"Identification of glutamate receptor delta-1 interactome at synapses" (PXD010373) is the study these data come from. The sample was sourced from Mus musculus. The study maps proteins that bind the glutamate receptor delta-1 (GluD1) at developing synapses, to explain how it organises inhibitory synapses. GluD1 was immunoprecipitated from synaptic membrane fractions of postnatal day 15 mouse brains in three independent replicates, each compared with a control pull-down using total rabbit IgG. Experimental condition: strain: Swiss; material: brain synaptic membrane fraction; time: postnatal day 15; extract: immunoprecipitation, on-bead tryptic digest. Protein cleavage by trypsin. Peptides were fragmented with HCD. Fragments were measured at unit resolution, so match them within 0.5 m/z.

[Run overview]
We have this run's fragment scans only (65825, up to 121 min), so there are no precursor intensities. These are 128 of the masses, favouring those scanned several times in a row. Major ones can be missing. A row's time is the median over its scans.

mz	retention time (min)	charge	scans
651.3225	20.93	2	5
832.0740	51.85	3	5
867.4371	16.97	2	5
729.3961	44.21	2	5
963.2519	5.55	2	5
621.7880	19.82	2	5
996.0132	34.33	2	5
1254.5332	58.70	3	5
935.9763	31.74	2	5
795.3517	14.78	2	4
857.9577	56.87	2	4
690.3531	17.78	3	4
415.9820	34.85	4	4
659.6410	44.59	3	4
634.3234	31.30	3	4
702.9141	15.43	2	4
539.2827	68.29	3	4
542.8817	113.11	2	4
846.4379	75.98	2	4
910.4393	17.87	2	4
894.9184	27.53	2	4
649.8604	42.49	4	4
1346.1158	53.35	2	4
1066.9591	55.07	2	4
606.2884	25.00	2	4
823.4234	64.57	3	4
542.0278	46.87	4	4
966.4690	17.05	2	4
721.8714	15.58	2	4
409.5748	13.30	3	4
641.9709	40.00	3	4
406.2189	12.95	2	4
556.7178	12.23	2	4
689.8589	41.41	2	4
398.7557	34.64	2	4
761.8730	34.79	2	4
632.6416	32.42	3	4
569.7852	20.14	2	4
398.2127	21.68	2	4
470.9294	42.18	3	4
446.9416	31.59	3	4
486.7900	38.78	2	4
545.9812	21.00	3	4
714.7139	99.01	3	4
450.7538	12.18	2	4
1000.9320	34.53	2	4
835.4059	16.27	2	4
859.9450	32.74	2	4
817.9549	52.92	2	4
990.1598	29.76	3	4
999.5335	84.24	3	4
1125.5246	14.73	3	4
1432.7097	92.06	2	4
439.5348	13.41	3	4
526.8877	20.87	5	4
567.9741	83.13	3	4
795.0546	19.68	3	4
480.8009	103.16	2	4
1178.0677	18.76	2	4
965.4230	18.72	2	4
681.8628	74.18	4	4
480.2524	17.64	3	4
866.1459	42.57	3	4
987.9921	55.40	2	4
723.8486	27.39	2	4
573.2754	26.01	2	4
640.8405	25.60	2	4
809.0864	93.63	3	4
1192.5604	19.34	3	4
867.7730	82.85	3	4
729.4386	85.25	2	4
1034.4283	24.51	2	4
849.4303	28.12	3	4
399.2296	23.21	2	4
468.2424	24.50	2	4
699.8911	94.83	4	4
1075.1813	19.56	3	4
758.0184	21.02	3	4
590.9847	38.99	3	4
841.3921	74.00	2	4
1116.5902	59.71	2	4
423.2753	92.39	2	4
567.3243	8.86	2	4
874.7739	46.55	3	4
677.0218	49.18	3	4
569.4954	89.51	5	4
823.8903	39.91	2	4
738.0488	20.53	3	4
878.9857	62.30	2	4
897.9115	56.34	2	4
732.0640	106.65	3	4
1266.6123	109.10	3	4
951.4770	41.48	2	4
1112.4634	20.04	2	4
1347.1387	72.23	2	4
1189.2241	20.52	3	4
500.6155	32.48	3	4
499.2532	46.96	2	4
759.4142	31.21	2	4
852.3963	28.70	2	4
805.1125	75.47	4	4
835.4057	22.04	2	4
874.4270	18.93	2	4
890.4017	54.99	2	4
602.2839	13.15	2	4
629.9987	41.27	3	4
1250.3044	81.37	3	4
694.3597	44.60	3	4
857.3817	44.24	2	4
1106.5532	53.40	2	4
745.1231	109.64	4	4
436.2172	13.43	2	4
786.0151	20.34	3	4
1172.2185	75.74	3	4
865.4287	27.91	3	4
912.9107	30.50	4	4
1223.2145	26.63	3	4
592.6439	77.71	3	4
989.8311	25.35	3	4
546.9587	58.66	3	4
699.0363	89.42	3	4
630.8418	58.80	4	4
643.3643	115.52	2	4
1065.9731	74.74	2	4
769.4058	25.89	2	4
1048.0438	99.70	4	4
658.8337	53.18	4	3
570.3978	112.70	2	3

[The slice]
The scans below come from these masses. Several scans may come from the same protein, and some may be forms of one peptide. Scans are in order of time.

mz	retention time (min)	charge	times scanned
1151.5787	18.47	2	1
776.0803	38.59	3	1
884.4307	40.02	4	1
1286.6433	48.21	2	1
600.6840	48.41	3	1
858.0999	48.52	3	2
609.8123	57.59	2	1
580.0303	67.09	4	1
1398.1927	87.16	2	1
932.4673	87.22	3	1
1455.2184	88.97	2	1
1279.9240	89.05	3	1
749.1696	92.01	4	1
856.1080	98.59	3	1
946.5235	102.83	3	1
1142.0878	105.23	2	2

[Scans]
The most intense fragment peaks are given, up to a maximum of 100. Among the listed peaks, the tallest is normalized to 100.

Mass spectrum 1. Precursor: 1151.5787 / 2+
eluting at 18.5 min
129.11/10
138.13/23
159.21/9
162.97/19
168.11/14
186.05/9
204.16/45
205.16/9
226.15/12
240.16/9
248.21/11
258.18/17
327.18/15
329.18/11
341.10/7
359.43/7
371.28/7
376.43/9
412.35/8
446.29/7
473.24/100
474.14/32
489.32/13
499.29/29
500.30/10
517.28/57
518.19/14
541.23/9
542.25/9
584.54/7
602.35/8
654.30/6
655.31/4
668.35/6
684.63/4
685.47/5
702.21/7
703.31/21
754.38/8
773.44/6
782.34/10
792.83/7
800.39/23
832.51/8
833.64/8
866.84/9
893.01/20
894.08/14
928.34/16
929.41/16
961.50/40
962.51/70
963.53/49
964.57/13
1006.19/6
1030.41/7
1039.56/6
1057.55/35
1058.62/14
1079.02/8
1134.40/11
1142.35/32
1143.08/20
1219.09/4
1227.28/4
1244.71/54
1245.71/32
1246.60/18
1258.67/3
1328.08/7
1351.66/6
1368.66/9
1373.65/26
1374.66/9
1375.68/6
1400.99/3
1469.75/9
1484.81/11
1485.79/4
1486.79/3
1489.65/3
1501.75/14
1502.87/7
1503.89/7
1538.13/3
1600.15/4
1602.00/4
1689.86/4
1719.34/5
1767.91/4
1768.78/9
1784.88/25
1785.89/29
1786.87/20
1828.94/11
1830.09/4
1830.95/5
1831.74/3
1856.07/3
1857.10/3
Peaks accounted for:
248.21 → y2 +TK
473.24 → y4 +PQ
602.35 → y5 +E
703.31 → y6 +T
832.51 → y7 +E
1244.71 → y11
1373.65 → y12 +E
1501.75 → y13 +Q
1784.88 → y16 +PSV
893.01 → y16²⁺
258.18 → b2 +KE
446.29 → b4 +TS
517.28 → b5 +A
800.39 → b8 +PSV
1057.55 → b10 +QE
1368.66 → b13 +PTL
1469.75 → b14 +T
1828.94 → b17 +ETE
129.11 → y1-H2O
1767.91 → y16-NH3
240.16 → b2-H2O
341.10 → b3-H2O
499.29 → b5-H2O
782.34 → b8-H2O
1039.56 → b10-H2O
1351.66 → b13-NH3
489.32 → a5
928.34 → b9 or y17²⁺
1142.35 → parent-H2O²⁺
474.14 → y4 isotope
518.19 → b5 isotope
1058.62 → b10 isotope
1245.71 → y11 isotope
1374.66 → y12 isotope
1502.87 → y13 isotope
1785.89 → y16 isotope
1830.09 → b17 isotope
Candidates:
1. KETSAPSVQEPTLTETEPQTK isolated at M+1 (confidence 0.90)
Protein: Microtubule-associated protein 2 (Map2, P20357)

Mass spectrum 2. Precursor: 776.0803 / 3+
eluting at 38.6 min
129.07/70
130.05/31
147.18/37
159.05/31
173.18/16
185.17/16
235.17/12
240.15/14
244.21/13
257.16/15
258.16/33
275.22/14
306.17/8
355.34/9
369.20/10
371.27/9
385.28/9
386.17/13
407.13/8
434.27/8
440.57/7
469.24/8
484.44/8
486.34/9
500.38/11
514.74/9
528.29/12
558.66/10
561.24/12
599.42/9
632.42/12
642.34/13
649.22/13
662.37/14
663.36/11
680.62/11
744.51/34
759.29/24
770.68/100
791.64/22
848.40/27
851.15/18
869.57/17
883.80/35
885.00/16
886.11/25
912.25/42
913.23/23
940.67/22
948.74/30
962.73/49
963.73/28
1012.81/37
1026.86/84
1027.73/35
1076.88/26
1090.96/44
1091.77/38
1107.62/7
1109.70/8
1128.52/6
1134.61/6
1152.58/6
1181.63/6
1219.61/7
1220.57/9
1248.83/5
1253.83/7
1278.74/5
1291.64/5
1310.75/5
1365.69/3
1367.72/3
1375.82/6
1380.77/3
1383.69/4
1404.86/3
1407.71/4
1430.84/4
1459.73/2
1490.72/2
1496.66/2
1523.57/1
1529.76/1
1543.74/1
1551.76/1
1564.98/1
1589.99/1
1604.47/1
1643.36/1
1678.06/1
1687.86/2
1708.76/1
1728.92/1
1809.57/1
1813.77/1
Peaks accounted for:
147.18 → y1 +K
275.22 → y2 +Q
561.24 → y5 +GTQ
632.42 → y6 +A
851.15 → y14²⁺
369.20 → b3 +RLV
185.17 → b3²⁺
662.37 → b10²⁺
791.64 → b12²⁺ +EE
848.40 → b13²⁺ +L
883.80 → b14²⁺ +A
912.25 → b15²⁺ +G
962.73 → b16²⁺ +T
642.34 → b16³⁺
1026.86 → b17²⁺ +Q
1090.96 → b18²⁺ +Q
257.16 → y2-H2O
258.16 → y2-NH3
385.28 → y3-H2O
386.17 → y3-NH3
486.34 → y4-H2O
469.24 → a4
129.07 → a1 or y1-H2O
159.05 → imm W
Candidates:
1. RLVQENQWLREELAGTQQK (confidence 0.99)
Protein: Kinesin light chain 2 (Klc2, O88448)

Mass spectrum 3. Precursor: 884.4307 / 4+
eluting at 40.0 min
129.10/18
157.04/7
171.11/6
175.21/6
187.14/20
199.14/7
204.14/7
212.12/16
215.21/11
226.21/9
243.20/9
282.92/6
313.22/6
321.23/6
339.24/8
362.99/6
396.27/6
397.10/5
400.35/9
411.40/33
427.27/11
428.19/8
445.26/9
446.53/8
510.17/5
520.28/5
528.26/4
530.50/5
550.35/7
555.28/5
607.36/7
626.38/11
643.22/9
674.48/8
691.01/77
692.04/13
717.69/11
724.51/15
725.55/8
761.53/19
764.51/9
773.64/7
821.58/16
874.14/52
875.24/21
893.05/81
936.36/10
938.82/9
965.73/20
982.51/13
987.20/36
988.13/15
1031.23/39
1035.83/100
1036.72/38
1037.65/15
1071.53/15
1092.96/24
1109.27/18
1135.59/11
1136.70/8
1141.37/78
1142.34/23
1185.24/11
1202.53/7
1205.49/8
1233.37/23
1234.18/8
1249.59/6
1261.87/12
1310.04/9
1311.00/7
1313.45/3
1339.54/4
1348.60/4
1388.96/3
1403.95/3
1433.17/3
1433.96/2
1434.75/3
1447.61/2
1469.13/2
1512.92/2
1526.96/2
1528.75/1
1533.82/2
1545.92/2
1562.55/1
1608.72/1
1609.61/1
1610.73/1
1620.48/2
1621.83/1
Peaks accounted for:
175.21 → y1 +R
400.35 → y3 +PQ
724.51 → y6 +PKV
362.99 → y6²⁺
821.58 → y7 +P
411.40 → y7²⁺
1135.59 → y10 +NEA
674.48 → y12²⁺ +PD
938.82 → y16²⁺
987.20 → y17²⁺ +P
1035.83 → y18²⁺ +P
691.01 → y18³⁺
1092.96 → y19²⁺ +N
1141.37 → y20²⁺ +P
1233.37 → y22²⁺ +PS
1261.87 → y23²⁺ +G
1310.04 → y24²⁺ +P
893.05 → y25³⁺ +G
1031.23 → y29³⁺
243.20 → b2 +QN
445.26 → b4 +SD
643.22 → b6 +PT
1562.55 → b16
157.04 → y1-H2O
226.21 → b2-NH3
427.27 → b4-H2O
1447.61 → b15-H2O
1348.60 → b26-H2O²⁺
215.21 → a2
874.14 → b18²⁺ or y24³⁺
725.55 → y6 isotope
1136.70 → y10 isotope
Candidates:
1. QNSDPTSEGPGPSPNPPSWVRPDNEAPPKVPQR (confidence 0.98)
Protein: Misshapen-like kinase 1 (Mink1, Q9JM52)

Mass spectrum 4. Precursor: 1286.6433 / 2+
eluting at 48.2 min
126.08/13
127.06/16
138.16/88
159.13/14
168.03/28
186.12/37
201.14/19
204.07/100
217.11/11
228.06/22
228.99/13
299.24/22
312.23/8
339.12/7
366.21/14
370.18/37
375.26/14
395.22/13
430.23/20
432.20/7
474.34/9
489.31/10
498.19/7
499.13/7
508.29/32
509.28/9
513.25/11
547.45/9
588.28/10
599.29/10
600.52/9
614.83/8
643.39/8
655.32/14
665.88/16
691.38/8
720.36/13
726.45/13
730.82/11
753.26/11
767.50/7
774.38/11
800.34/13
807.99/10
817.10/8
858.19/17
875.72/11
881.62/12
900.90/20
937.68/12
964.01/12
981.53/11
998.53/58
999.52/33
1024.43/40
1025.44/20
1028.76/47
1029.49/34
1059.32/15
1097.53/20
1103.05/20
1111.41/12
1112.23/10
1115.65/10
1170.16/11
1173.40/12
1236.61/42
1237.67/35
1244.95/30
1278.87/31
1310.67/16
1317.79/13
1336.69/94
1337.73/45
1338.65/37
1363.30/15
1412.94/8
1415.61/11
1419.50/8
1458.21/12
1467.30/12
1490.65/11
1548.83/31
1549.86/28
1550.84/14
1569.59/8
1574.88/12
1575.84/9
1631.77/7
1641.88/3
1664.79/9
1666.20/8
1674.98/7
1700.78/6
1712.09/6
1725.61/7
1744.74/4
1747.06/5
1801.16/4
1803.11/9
Peaks accounted for:
430.23 → y4
800.34 → y8
998.53 → y10 +PT
1097.53 → y11 +V
1336.69 → y14 +PAA
726.45 → y15²⁺ +D
1548.83 → y16 +P
900.90 → y18²⁺ +HD
1028.76 → y21²⁺ +PAS
228.06 → b2 +NL
299.24 → b3 +A
370.18 → b4 +A
1024.43 → b10
1236.61 → b12 +PD
1574.88 → b16
513.25 → y5-H2O
981.53 → y10-NH3
499.13 → b5-H2O
489.31 → a5
1744.74 → a18
999.52 → y10 isotope
1025.44 → b10 isotope
1237.67 → b12 isotope
1337.73 → y14 isotope
1549.86 → y16 isotope
1575.84 → b16 isotope
Candidates:
1. NLAAFPASHDPDPAAVPTPTATPSAR (confidence 0.90)
Protein: Misshapen-like kinase 1 (Mink1, Q9JM52)

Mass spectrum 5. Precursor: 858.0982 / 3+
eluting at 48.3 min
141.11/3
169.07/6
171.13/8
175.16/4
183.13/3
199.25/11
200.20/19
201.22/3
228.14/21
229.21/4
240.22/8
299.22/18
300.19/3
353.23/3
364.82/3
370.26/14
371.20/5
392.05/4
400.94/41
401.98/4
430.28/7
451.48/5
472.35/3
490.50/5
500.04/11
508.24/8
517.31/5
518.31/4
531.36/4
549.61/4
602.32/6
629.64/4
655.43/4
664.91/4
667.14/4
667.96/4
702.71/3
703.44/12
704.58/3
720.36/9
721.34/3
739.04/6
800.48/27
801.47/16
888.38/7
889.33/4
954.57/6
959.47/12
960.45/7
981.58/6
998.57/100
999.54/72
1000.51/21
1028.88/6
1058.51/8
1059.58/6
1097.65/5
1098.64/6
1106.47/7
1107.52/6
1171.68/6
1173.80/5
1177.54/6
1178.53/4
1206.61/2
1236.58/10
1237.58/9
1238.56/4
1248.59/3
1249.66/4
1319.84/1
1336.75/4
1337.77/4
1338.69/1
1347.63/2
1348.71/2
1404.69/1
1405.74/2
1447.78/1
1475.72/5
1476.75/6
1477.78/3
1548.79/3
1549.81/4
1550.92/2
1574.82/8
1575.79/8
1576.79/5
Same neutral mass as scan 4, in a different charge state and at about the same time. Recurring here: that scan's b12, b16, y4, y8, y10, y11, y14 and y16.
Peaks accounted for:
175.16 → y1 +R
430.28 → y4 +PSA
531.36 → y5 +T
602.32 → y6 +A
703.44 → y7 +T
800.48 → y8 +P
400.94 → y8²⁺
998.57 → y10 +PT
500.04 → y10²⁺
1097.65 → y11 +V
1336.75 → y14 +PAA
1548.79 → y16 +PD
228.14 → b2 +NL
299.22 → b3 +A
370.26 → b4 +A
517.31 → b5 +F
1236.58 → b12
1404.69 → b14 +PA
1475.72 → b15 +A
1574.82 → b16 +V
981.58 → y10-NH3
353.23 → b4-NH3
200.20 → a2
371.20 → b4 isotope
704.58 → y7 isotope
801.47 → y8 isotope
999.54 → y10 isotope
1237.58 → b12 isotope
1575.79 → b16 isotope
Candidates:
1. NLAAFPASHDPDPAAVPTPTATPSAR (confidence 0.99)
Protein: Misshapen-like kinase 1 (Mink1, Q9JM52)

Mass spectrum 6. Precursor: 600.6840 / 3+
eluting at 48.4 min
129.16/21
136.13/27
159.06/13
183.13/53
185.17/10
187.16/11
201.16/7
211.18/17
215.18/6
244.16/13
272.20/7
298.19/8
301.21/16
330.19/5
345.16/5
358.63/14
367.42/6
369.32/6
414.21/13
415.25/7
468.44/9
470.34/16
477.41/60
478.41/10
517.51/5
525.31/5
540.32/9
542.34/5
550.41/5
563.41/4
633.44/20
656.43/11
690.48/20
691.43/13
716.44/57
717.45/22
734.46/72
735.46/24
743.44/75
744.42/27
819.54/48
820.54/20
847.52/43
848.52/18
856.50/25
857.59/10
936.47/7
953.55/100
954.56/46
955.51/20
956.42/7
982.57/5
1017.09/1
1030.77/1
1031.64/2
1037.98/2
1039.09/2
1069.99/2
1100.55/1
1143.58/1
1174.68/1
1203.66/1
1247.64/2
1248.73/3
Peaks accounted for:
244.16 → y2 +PK
301.21 → y3 +G
414.21 → y4 +L
542.34 → y5 +Q
656.43 → y6 +N
743.44 → y7 +S
856.50 → y8 +I
953.55 → y9 +P
477.41 → y9²⁺
716.44 → y13²⁺
369.32 → b3 +RVL
185.17 → b3²⁺
470.34 → b4 +T
633.44 → b5 +Y
734.46 → b6 +T
847.52 → b7 +I
936.47 → y9-NH3
468.44 → y9-H2O²⁺
819.54 → a7
129.16 → a1 or y1-H2O
136.13 → imm Y
735.46 → b6 isotope
744.42 → y7 isotope
848.52 → b7 isotope
857.59 → y8 isotope
954.56 → y9 isotope
Candidates:
1. RVLTYTIPISNQLGPK (confidence 0.99)
Protein: Protein Aster-A (Gramd1a, Q8VEF1)

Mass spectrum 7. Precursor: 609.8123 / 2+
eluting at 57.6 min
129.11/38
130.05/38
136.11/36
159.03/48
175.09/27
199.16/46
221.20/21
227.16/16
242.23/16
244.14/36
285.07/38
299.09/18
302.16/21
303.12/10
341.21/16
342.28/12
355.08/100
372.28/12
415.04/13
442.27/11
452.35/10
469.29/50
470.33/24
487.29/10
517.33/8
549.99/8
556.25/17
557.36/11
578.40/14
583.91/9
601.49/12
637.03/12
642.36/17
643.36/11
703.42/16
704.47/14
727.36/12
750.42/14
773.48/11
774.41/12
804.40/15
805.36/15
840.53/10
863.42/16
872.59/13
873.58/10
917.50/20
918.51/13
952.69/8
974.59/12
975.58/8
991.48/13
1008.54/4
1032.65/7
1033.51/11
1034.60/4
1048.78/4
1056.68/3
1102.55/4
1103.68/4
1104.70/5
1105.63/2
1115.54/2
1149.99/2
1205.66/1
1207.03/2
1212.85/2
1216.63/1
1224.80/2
Peaks accounted for:
372.28 → y3 +PQK
469.29 → y4 +P
556.25 → y5 +S
703.42 → y6 +F
804.40 → y7 +T
917.50 → y8 +L
1032.65 → y9 +D
302.16 → b2 +WD
750.42 → b6
129.11 → y1-H2O
452.35 → y4-NH3
918.51 → y8 isotope
Candidates:
1. WDLTFSPPQK (confidence 0.95)
Protein: Junctophilin-3 (Jph3, Q9ET77)

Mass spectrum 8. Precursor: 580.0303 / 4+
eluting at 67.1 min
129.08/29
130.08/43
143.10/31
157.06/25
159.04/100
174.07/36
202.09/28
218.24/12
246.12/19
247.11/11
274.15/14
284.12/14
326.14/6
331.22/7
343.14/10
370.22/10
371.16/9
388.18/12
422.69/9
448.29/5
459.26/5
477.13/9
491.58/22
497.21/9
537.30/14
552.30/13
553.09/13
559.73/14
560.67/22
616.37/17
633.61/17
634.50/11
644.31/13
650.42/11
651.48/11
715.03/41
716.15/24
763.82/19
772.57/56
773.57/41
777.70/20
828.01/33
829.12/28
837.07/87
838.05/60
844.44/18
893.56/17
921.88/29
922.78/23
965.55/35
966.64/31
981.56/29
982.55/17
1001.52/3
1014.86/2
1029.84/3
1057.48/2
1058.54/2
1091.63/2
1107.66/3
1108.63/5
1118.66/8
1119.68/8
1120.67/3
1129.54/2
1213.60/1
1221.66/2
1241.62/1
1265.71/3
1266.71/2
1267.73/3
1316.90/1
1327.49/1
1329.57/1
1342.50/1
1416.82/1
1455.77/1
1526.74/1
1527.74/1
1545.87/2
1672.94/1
Peaks accounted for:
218.24 → y2 +AK
331.22 → y3 +L
616.37 → y5 +RE
844.44 → y7 +LD
981.56 → y8 +H
491.58 → y8²⁺
1118.66 → y9 +H
559.73 → y9²⁺
1265.71 → y10 +F
633.61 → y10²⁺
715.03 → y11²⁺ +Y
477.13 → y11³⁺
772.57 → y12²⁺ +D
1672.94 → y13 +E
837.07 → y13²⁺
893.56 → y14²⁺ +I
921.88 → y15²⁺ +G
965.55 → y16²⁺ +S
644.31 → y16³⁺
202.09 → b2 +NS
388.18 → b3 +W
129.08 → y1-H2O
130.08 → y1-NH3
828.01 → y13-H2O²⁺
370.22 → b3-H2O
174.07 → a2
422.69 → y10³⁺ or y7²⁺
159.04 → imm W
982.55 → y8 isotope
1266.71 → y10 isotope
Candidates:
1. NSWSGIEDYFHHLDRELAK (confidence 0.99)
Protein: Protein Aster-A (Gramd1a, Q8VEF1)

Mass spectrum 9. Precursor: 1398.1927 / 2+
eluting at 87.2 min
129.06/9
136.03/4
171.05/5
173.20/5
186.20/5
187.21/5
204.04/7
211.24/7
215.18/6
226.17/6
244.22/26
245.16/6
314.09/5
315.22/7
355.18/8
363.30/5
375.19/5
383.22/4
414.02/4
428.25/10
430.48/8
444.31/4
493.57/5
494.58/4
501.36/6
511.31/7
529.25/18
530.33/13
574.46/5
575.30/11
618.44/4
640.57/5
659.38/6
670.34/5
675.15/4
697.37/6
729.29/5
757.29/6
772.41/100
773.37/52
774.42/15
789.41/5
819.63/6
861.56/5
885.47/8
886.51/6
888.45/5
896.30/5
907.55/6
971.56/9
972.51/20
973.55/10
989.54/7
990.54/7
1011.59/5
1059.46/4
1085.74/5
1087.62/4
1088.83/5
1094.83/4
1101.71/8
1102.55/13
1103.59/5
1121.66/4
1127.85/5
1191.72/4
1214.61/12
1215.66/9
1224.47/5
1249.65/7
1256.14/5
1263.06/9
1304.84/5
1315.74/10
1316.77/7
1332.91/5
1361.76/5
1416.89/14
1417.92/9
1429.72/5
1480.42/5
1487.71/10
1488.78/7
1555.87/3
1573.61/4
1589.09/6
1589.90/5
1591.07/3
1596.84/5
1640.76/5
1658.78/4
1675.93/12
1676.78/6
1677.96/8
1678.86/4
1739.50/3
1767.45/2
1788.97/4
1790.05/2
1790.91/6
Peaks accounted for:
244.22 → y2 +PK
501.36 → y5 +AGE
772.41 → y8 +PSS
885.47 → y9 +I
972.51 → y10 +S
1214.61 → y12 +LE
1315.74 → y13 +T
1416.89 → y14 +T
1487.71 → y15 +A
1675.93 → y17 +ST
1788.97 → y18 +L
314.09 → b3 +LSL
428.25 → b4 +N
575.30 → b5 +F
129.06 → y1-H2O
226.17 → y2-H2O
355.18 → y3-H2O
1658.78 → y17-NH3
888.45 → b8-H2O
1102.55 → b10-H2O
1361.76 → b13-H2O
1677.96 → b16-NH3
173.20 → a2
773.37 → y8 isotope
973.55 → y10 isotope
1215.66 → y12 isotope
1316.77 → y13 isotope
1417.92 → y14 isotope
1488.78 → y15 isotope
1678.86 → b16-NH3 isotope
1790.05 → y18 isotope
Candidates:
1. LSLNFEDSTLSTATTLESIPSSAGEPK (confidence 0.99)
Protein: a variant or close relative of Synaptotagmin-7 (Syt7, A0A498WGM0)

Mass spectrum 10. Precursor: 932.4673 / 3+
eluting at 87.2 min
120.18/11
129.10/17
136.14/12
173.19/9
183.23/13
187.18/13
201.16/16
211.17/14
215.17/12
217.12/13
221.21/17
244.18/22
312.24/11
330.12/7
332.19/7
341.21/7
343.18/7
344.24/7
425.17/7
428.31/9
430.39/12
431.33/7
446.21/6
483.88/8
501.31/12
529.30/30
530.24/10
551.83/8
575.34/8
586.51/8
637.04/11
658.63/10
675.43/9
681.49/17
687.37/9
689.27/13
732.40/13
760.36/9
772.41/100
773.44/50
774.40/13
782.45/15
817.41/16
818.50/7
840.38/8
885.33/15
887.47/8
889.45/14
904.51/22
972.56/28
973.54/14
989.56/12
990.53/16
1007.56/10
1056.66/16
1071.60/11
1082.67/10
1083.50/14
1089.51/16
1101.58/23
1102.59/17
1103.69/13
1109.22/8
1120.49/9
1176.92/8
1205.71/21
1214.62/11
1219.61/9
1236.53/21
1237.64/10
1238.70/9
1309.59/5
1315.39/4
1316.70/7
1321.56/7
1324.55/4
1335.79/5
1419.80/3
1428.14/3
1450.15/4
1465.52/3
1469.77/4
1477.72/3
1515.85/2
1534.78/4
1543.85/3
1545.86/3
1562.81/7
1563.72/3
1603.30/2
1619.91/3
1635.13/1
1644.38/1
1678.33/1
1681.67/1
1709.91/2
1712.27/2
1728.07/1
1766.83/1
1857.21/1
Same neutral mass as scan 9, at another charge and at about the same time. Recurring here: that scan's b4, b5, y2, y5, y8, y10 and y12.
Peaks accounted for:
244.18 → y2 +PK
187.18 → y3²⁺ +E
430.39 → y4 +G
501.31 → y5 +A
675.43 → y7 +SS
772.41 → y8 +P
972.56 → y10 +SI
1101.58 → y11 +E
1214.62 → y12 +L
658.63 → y13²⁺ +T
201.16 → b2 +LS
428.31 → b4 +LN
575.34 → b5 +F
1007.56 → b9
1120.49 → b10 +L
129.10 → y1-H2O
1083.50 → y11-H2O
1469.77 → y15-H2O
183.23 → b2-H2O
687.37 → b6-NH3
889.45 → b8-NH3
990.53 → b9-NH3
681.49 → b13-H2O²⁺
782.45 → b15-H2O²⁺
173.19 → a2
120.18 → imm F
773.44 → y8 isotope
973.54 → y10 isotope
Candidates:
1. LSLNFEDSTLSTATTLESIPSSAGEPK (confidence 0.99)
Protein: a variant or close relative of Synaptotagmin-7 (Syt7, A0A498WGM0)

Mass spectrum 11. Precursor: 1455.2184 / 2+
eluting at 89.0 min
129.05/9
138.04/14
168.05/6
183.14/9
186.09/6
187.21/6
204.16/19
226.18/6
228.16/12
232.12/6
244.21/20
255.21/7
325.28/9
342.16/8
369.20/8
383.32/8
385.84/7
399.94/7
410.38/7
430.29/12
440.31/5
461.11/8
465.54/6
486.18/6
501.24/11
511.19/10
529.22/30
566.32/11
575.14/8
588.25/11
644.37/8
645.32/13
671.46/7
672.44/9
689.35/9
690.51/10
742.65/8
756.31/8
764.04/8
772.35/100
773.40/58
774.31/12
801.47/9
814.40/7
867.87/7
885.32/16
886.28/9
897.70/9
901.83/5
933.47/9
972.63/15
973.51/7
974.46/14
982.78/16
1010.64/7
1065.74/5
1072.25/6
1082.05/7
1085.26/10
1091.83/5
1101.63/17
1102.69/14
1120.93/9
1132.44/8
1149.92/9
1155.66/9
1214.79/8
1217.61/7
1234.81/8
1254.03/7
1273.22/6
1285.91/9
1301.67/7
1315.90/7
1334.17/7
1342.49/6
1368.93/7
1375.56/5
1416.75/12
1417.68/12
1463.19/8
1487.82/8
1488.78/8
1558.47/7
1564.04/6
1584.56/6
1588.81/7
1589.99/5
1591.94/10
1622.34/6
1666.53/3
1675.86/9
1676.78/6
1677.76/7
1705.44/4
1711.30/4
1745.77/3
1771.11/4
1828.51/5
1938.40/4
Peaks accounted for:
244.21 → y2 +PK
430.29 → y4 +GE
501.24 → y5 +A
588.25 → y6 +S
772.35 → y8 +PS
885.32 → y9 +I
972.63 → y10 +S
1101.63 → y11 +E
1214.79 → y12 +L
1315.90 → y13 +T
1416.75 → y14 +T
1487.82 → y15 +A
1588.81 → y16 +T
1675.86 → y17 +S
228.16 → b2 +LN
689.35 → b6
933.47 → b8 +ED
1234.81 → b11 +STL
129.05 → y1-H2O
226.18 → y2-H2O
410.38 → b4-H2O
671.46 → b6-H2O
672.44 → b6-NH3
801.47 → b7-NH3
1217.61 → b11-NH3
1677.76 → b16-H2O
773.40 → y8 isotope
886.28 → y9 isotope
973.51 → y10 isotope
1102.69 → y11 isotope
1417.68 → y14 isotope
1488.78 → y15 isotope
1589.99 → y16 isotope
1676.78 → y17 isotope
Candidates:
1. LNLSNFEDSTLSTATTLESIPSSAGEPK (confidence 0.99)
Protein: Synaptotagmin-7 (Syt7, A0A498WGM0)

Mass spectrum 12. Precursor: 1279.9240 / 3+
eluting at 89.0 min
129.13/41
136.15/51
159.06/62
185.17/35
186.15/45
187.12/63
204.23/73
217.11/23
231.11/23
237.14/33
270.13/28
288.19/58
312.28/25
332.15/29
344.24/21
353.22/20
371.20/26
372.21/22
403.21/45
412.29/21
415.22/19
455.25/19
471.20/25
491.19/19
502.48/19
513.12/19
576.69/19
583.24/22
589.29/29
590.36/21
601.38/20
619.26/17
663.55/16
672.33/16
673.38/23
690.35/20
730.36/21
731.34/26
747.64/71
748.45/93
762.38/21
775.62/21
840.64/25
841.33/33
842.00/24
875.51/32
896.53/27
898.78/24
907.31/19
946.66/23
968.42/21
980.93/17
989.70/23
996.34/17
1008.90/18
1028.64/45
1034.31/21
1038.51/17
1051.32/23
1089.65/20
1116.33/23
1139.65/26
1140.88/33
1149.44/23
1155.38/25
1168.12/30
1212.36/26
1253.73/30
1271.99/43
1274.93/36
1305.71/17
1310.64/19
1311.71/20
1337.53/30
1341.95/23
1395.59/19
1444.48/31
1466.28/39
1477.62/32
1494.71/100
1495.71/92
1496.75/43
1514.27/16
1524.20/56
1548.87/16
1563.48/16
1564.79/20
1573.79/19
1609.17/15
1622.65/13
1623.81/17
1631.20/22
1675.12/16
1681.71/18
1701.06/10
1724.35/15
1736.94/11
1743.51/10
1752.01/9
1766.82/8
Peaks accounted for:
204.23 → y2 +GK
332.15 → y3 +Q
403.21 → y4 +A
589.29 → y5 +W
690.35 → y6 +T
875.51 → y8 +QG
1038.51 → y9 +Y
1139.65 → y10 +T
1253.73 → y11 +N
1310.64 → y12 +G
1494.71 → y14 +PS
1051.32 → y19²⁺
186.15 → b2 +GQ
1622.65 → b15
946.66 → b18²⁺ +LGV
1573.79 → b29²⁺
129.13 → y1-H2O
673.38 → y6-NH3
1563.48 → y28-H2O²⁺
619.26 → b6-NH3
1564.79 → b29-H2O²⁺
344.24 → a4
762.38 → b8-H2O or b14²⁺
136.15 → imm Y
159.06 → imm W
1495.71 → y14 isotope
Candidates:
1. GQGEYTGSWSHGFEVLGVYTWPSGNTYQGTWAQGK isolated at M+2 (confidence 0.90)
2. GQGEYTGSWSHGFEVLGVYTWPSGN[Deamidated]TYQGTWAQGK isolated at M+1 (confidence 0.05)
The extra dalton could be deamidation or an isotope peak.
Protein: Junctophilin-3 (Jph3, Q9ET77)

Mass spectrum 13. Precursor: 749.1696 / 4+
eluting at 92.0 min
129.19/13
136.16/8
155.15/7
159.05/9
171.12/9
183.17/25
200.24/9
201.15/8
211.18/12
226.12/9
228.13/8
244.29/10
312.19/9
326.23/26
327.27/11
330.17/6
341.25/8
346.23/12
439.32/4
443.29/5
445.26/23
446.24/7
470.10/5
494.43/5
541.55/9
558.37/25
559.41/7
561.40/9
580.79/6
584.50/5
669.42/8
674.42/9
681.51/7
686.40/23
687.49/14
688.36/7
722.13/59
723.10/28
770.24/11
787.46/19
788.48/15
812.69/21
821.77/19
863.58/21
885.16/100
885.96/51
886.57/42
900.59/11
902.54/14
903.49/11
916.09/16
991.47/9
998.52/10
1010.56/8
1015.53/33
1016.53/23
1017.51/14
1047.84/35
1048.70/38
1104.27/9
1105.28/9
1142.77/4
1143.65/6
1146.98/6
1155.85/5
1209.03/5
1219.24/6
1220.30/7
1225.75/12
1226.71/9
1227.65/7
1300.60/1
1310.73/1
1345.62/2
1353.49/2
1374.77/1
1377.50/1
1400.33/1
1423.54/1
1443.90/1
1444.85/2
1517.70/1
Peaks accounted for:
346.23 → y3 +NGR
445.26 → y4 +V
558.37 → y5 +L
686.40 → y6 +Q
900.59 → y8 +LT
1015.53 → y9 +D
1225.75 → y11 +PI
561.40 → b4
674.42 → b5 +L
902.54 → b7 +ID
722.13 → b12²⁺
885.16 → b15²⁺ +PTQ
1047.84 → b18²⁺ +PID
669.42 → y6-NH3
129.19 → a1
770.24 → b20³⁺ or b13²⁺
787.46 → y7 or b6
998.52 → y9-NH3 or b8-NH3
1104.27 → y20²⁺ or b19²⁺
136.16 → imm Y
446.24 → y4 isotope
559.41 → y5 isotope
1016.53 → y9 isotope
1226.71 → y11 isotope
Candidates:
1. RLQYLIDLGRVDPTQPIDLTQLVNGR (confidence 0.99)
Protein: Large ribosomal subunit protein uL15m (Mrpl15, Q9CPR5)

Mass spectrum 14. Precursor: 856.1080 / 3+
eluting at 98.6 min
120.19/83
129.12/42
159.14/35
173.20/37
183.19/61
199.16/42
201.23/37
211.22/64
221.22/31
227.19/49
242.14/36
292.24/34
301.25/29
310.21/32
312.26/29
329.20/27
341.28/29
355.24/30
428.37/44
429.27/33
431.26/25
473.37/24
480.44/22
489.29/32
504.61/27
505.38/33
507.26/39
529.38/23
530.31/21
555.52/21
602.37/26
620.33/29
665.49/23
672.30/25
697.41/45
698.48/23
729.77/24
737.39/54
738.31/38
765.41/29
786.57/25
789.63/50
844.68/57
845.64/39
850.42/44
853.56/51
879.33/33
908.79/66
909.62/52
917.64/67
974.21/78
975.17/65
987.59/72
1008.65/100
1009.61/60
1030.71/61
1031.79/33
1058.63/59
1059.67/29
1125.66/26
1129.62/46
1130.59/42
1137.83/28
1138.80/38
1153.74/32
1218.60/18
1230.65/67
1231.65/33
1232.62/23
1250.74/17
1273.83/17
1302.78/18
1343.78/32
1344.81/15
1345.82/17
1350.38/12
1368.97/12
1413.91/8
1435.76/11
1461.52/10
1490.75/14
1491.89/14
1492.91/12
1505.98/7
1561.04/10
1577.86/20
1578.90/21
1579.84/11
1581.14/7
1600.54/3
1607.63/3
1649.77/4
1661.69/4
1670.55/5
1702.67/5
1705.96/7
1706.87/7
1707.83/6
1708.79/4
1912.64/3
Peaks accounted for:
737.39 → y6
987.59 → y8 +HI
1058.63 → y9 +A
1129.62 → y10 +A
1230.65 → y11 +T
1343.78 → y12 +L
672.30 → y12²⁺
1577.86 → y14 +SF
789.63 → y14²⁺
1705.96 → y15 +Q
853.56 → y15²⁺
917.64 → y16²⁺ +Q
974.21 → y17²⁺ +L
1030.71 → y18²⁺ +L
292.24 → b3 +SGF
507.26 → b6 +SGA
620.33 → b7 +L
431.26 → b9²⁺ +LQ
602.37 → b7-H2O
1490.75 → y13 or b15-H2O
120.19 → imm F
1059.67 → y9 isotope
1231.65 → y11 isotope
1344.81 → y12 isotope
1578.90 → y14 isotope
1706.87 → y15 isotope
Candidates:
1. SGFSGALLQQSFLTAAHISEQFAR (confidence 0.99)
Protein: Cullin-9 (Cul9, Q80TT8)

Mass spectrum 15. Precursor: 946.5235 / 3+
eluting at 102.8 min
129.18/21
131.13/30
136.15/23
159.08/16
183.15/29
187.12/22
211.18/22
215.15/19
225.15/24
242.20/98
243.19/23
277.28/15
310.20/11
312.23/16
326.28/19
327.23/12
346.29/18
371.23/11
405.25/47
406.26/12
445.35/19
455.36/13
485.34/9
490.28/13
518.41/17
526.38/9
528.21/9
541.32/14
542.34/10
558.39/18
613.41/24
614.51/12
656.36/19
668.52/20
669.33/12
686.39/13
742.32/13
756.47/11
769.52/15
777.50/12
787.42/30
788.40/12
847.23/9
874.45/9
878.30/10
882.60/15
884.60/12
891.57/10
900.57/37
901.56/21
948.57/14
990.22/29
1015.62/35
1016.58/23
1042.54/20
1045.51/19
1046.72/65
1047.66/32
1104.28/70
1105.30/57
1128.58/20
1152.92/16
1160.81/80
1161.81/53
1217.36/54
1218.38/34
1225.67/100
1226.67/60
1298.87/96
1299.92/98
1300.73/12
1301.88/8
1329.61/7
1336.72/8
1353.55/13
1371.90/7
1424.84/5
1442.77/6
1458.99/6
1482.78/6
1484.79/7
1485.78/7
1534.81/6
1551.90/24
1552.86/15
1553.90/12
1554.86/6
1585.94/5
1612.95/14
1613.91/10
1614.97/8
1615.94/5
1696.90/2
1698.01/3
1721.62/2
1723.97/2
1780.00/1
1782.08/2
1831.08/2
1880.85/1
Relative to scan 13, the neutral mass is about 156.10 Da lighter. The peaks in common include scan 13's y3, y4, y5, y6, y8, y9 and y11. Shifted by that mass: that scan's b4 to 405.25 (b3 here), b5 to 518.41 (b4 here).
Peaks accounted for:
346.29 → y3 +NGR
445.35 → y4 +V
558.39 → y5 +L
686.39 → y6 +Q
787.42 → y7 +T
900.57 → y8 +L
1015.62 → y9 +D
1128.58 → y10 +I
1225.67 → y11 +P
1551.90 → y14 +PTQ
990.22 → y18²⁺
1046.72 → y19²⁺ +L
1104.28 → y20²⁺ +D
1160.81 → y21²⁺ +I
1217.36 → y22²⁺ +L
1298.87 → y23²⁺ +Y
242.20 → b2 +LQ
405.25 → b3 +Y
518.41 → b4 +L
1484.79 → b13
1612.95 → b14 +Q
215.15 → y2-NH3
541.32 → y5-NH3
769.52 → y7-H2O
882.60 → y8-H2O
1336.72 → y12-NH3
1534.81 → y14-NH3
225.15 → b2-NH3
613.41 → b5-H2O or y11²⁺
668.52 → y12-H2O²⁺ or y6-H2O
136.15 → imm Y
406.26 → b3 isotope
788.40 → y7 isotope
901.56 → y8 isotope
1016.58 → y9 isotope
1226.67 → y11 isotope
1485.78 → b13 isotope
1552.86 → y14 isotope
1613.91 → b14 isotope
Candidates:
1. LQYLIDLGRVDPTQPIDLTQLVNGR (confidence 0.99)
Protein: Large ribosomal subunit protein uL15m (Mrpl15, Q9CPR5)

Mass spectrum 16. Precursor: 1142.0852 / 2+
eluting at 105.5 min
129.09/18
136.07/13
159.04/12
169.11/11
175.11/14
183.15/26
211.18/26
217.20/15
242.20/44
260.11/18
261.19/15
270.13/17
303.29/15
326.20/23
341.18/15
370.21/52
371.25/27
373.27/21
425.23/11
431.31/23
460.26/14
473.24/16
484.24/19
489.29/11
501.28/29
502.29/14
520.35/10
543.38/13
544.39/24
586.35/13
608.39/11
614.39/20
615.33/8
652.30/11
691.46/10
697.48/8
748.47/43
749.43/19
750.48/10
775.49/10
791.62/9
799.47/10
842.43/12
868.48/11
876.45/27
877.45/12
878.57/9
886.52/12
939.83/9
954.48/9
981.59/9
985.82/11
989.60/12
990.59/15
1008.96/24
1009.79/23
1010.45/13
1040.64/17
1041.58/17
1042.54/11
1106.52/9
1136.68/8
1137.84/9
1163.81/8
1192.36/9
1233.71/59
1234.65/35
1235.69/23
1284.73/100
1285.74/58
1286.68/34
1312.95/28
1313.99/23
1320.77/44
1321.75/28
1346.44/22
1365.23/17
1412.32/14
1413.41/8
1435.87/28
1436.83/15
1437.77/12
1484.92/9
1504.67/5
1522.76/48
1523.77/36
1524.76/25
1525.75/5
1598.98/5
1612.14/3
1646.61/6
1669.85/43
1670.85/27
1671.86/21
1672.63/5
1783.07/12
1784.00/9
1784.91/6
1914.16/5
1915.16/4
Peaks accounted for:
175.11 → y1 +R
303.29 → y2 +Q
431.31 → y3 +Q
544.39 → y4 +L
691.46 → y5 +F
748.47 → y6 +G
876.45 → y7 +Q
989.60 → y8 +L
1136.68 → y9 +F
1233.71 → y10 +P
1320.77 → y11 +S
1435.87 → y12 +D
1522.76 → y13 +S
1669.85 → y14 +F
1783.07 → y15 +L
1914.16 → y16 +M
242.20 → b2 +LQ
370.21 → b3 +Q
501.28 → b4 +M
614.39 → b5 +L
1504.67 → y13-H2O
484.24 → b4-NH3
473.24 → a4
586.35 → a5
615.33 → b5 isotope
749.43 → y6 isotope
877.45 → y7 isotope
1234.65 → y10 isotope
1321.75 → y11 isotope
1436.83 → y12 isotope
1523.77 → y13 isotope
1670.85 → y14 isotope
1784.00 → y15 isotope
1915.16 → y16 isotope
Candidates:
1. LQQMLFSDSPFLQGFLQQR (confidence 0.99)
Protein: Protein Aster-A (Gramd1a, Q8VEF1)

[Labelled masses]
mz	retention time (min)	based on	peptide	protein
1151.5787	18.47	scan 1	KETSAPSVQEPTLTETEPQTK isolated at M+1	Map2
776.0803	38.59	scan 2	RLVQENQWLREELAGTQQK	Klc2
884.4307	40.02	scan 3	QNSDPTSEGPGPSPNPPSWVRPDNEAPPKVPQR	Mink1
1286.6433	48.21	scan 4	NLAAFPASHDPDPAAVPTPTATPSAR	Mink1
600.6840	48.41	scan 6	RVLTYTIPISNQLGPK	Gramd1a
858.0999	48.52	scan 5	NLAAFPASHDPDPAAVPTPTATPSAR	Mink1
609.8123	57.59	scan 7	WDLTFSPPQK	Jph3
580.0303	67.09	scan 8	NSWSGIEDYFHHLDRELAK	Gramd1a
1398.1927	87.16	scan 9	LSLNFEDSTLSTATTLESIPSSAGEPK	a variant or close relative of Syt7
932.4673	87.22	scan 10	LSLNFEDSTLSTATTLESIPSSAGEPK	a variant or close relative of Syt7
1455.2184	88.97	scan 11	LNLSNFEDSTLSTATTLESIPSSAGEPK	Syt7
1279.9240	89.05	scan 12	GQGEYTGSWSHGFEVLGVYTWPSGNTYQGTWAQGK isolated at M+2	Jph3
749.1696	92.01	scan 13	RLQYLIDLGRVDPTQPIDLTQLVNGR	Mrpl15
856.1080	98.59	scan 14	SGFSGALLQQSFLTAAHISEQFAR	Cul9
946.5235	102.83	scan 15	LQYLIDLGRVDPTQPIDLTQLVNGR	Mrpl15
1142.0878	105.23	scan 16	LQQMLFSDSPFLQGFLQQR	Gramd1a

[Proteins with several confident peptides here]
- Scans 3, 4 and 5: 2 peptides of Misshapen-like kinase 1 (Mink1, Q9JM52). These scans cover residues 611-636 and 642-674 of its 1308 residues.
- Scans 6, 8 and 16: 3 peptides of Protein Aster-A (Gramd1a, Q8VEF1). These scans cover residues 385-403, 423-438 and 516-534 of its 722 residues.
- Scans 7 and 12: 2 peptides of Junctophilin-3 (Jph3, Q9ET77). These scans cover residues 35-69 and 689-698 of its 744 residues.
- Scans 9, 10 and 11: 2 peptides of Synaptotagmin-7 (Syt7, A0A498WGM0) or of its close relatives.
- Scans 13 and 15: 2 peptides of Large ribosomal subunit protein uL15m (Mrpl15, Q9CPR5). These scans cover residues 99-124 of its 295 residues.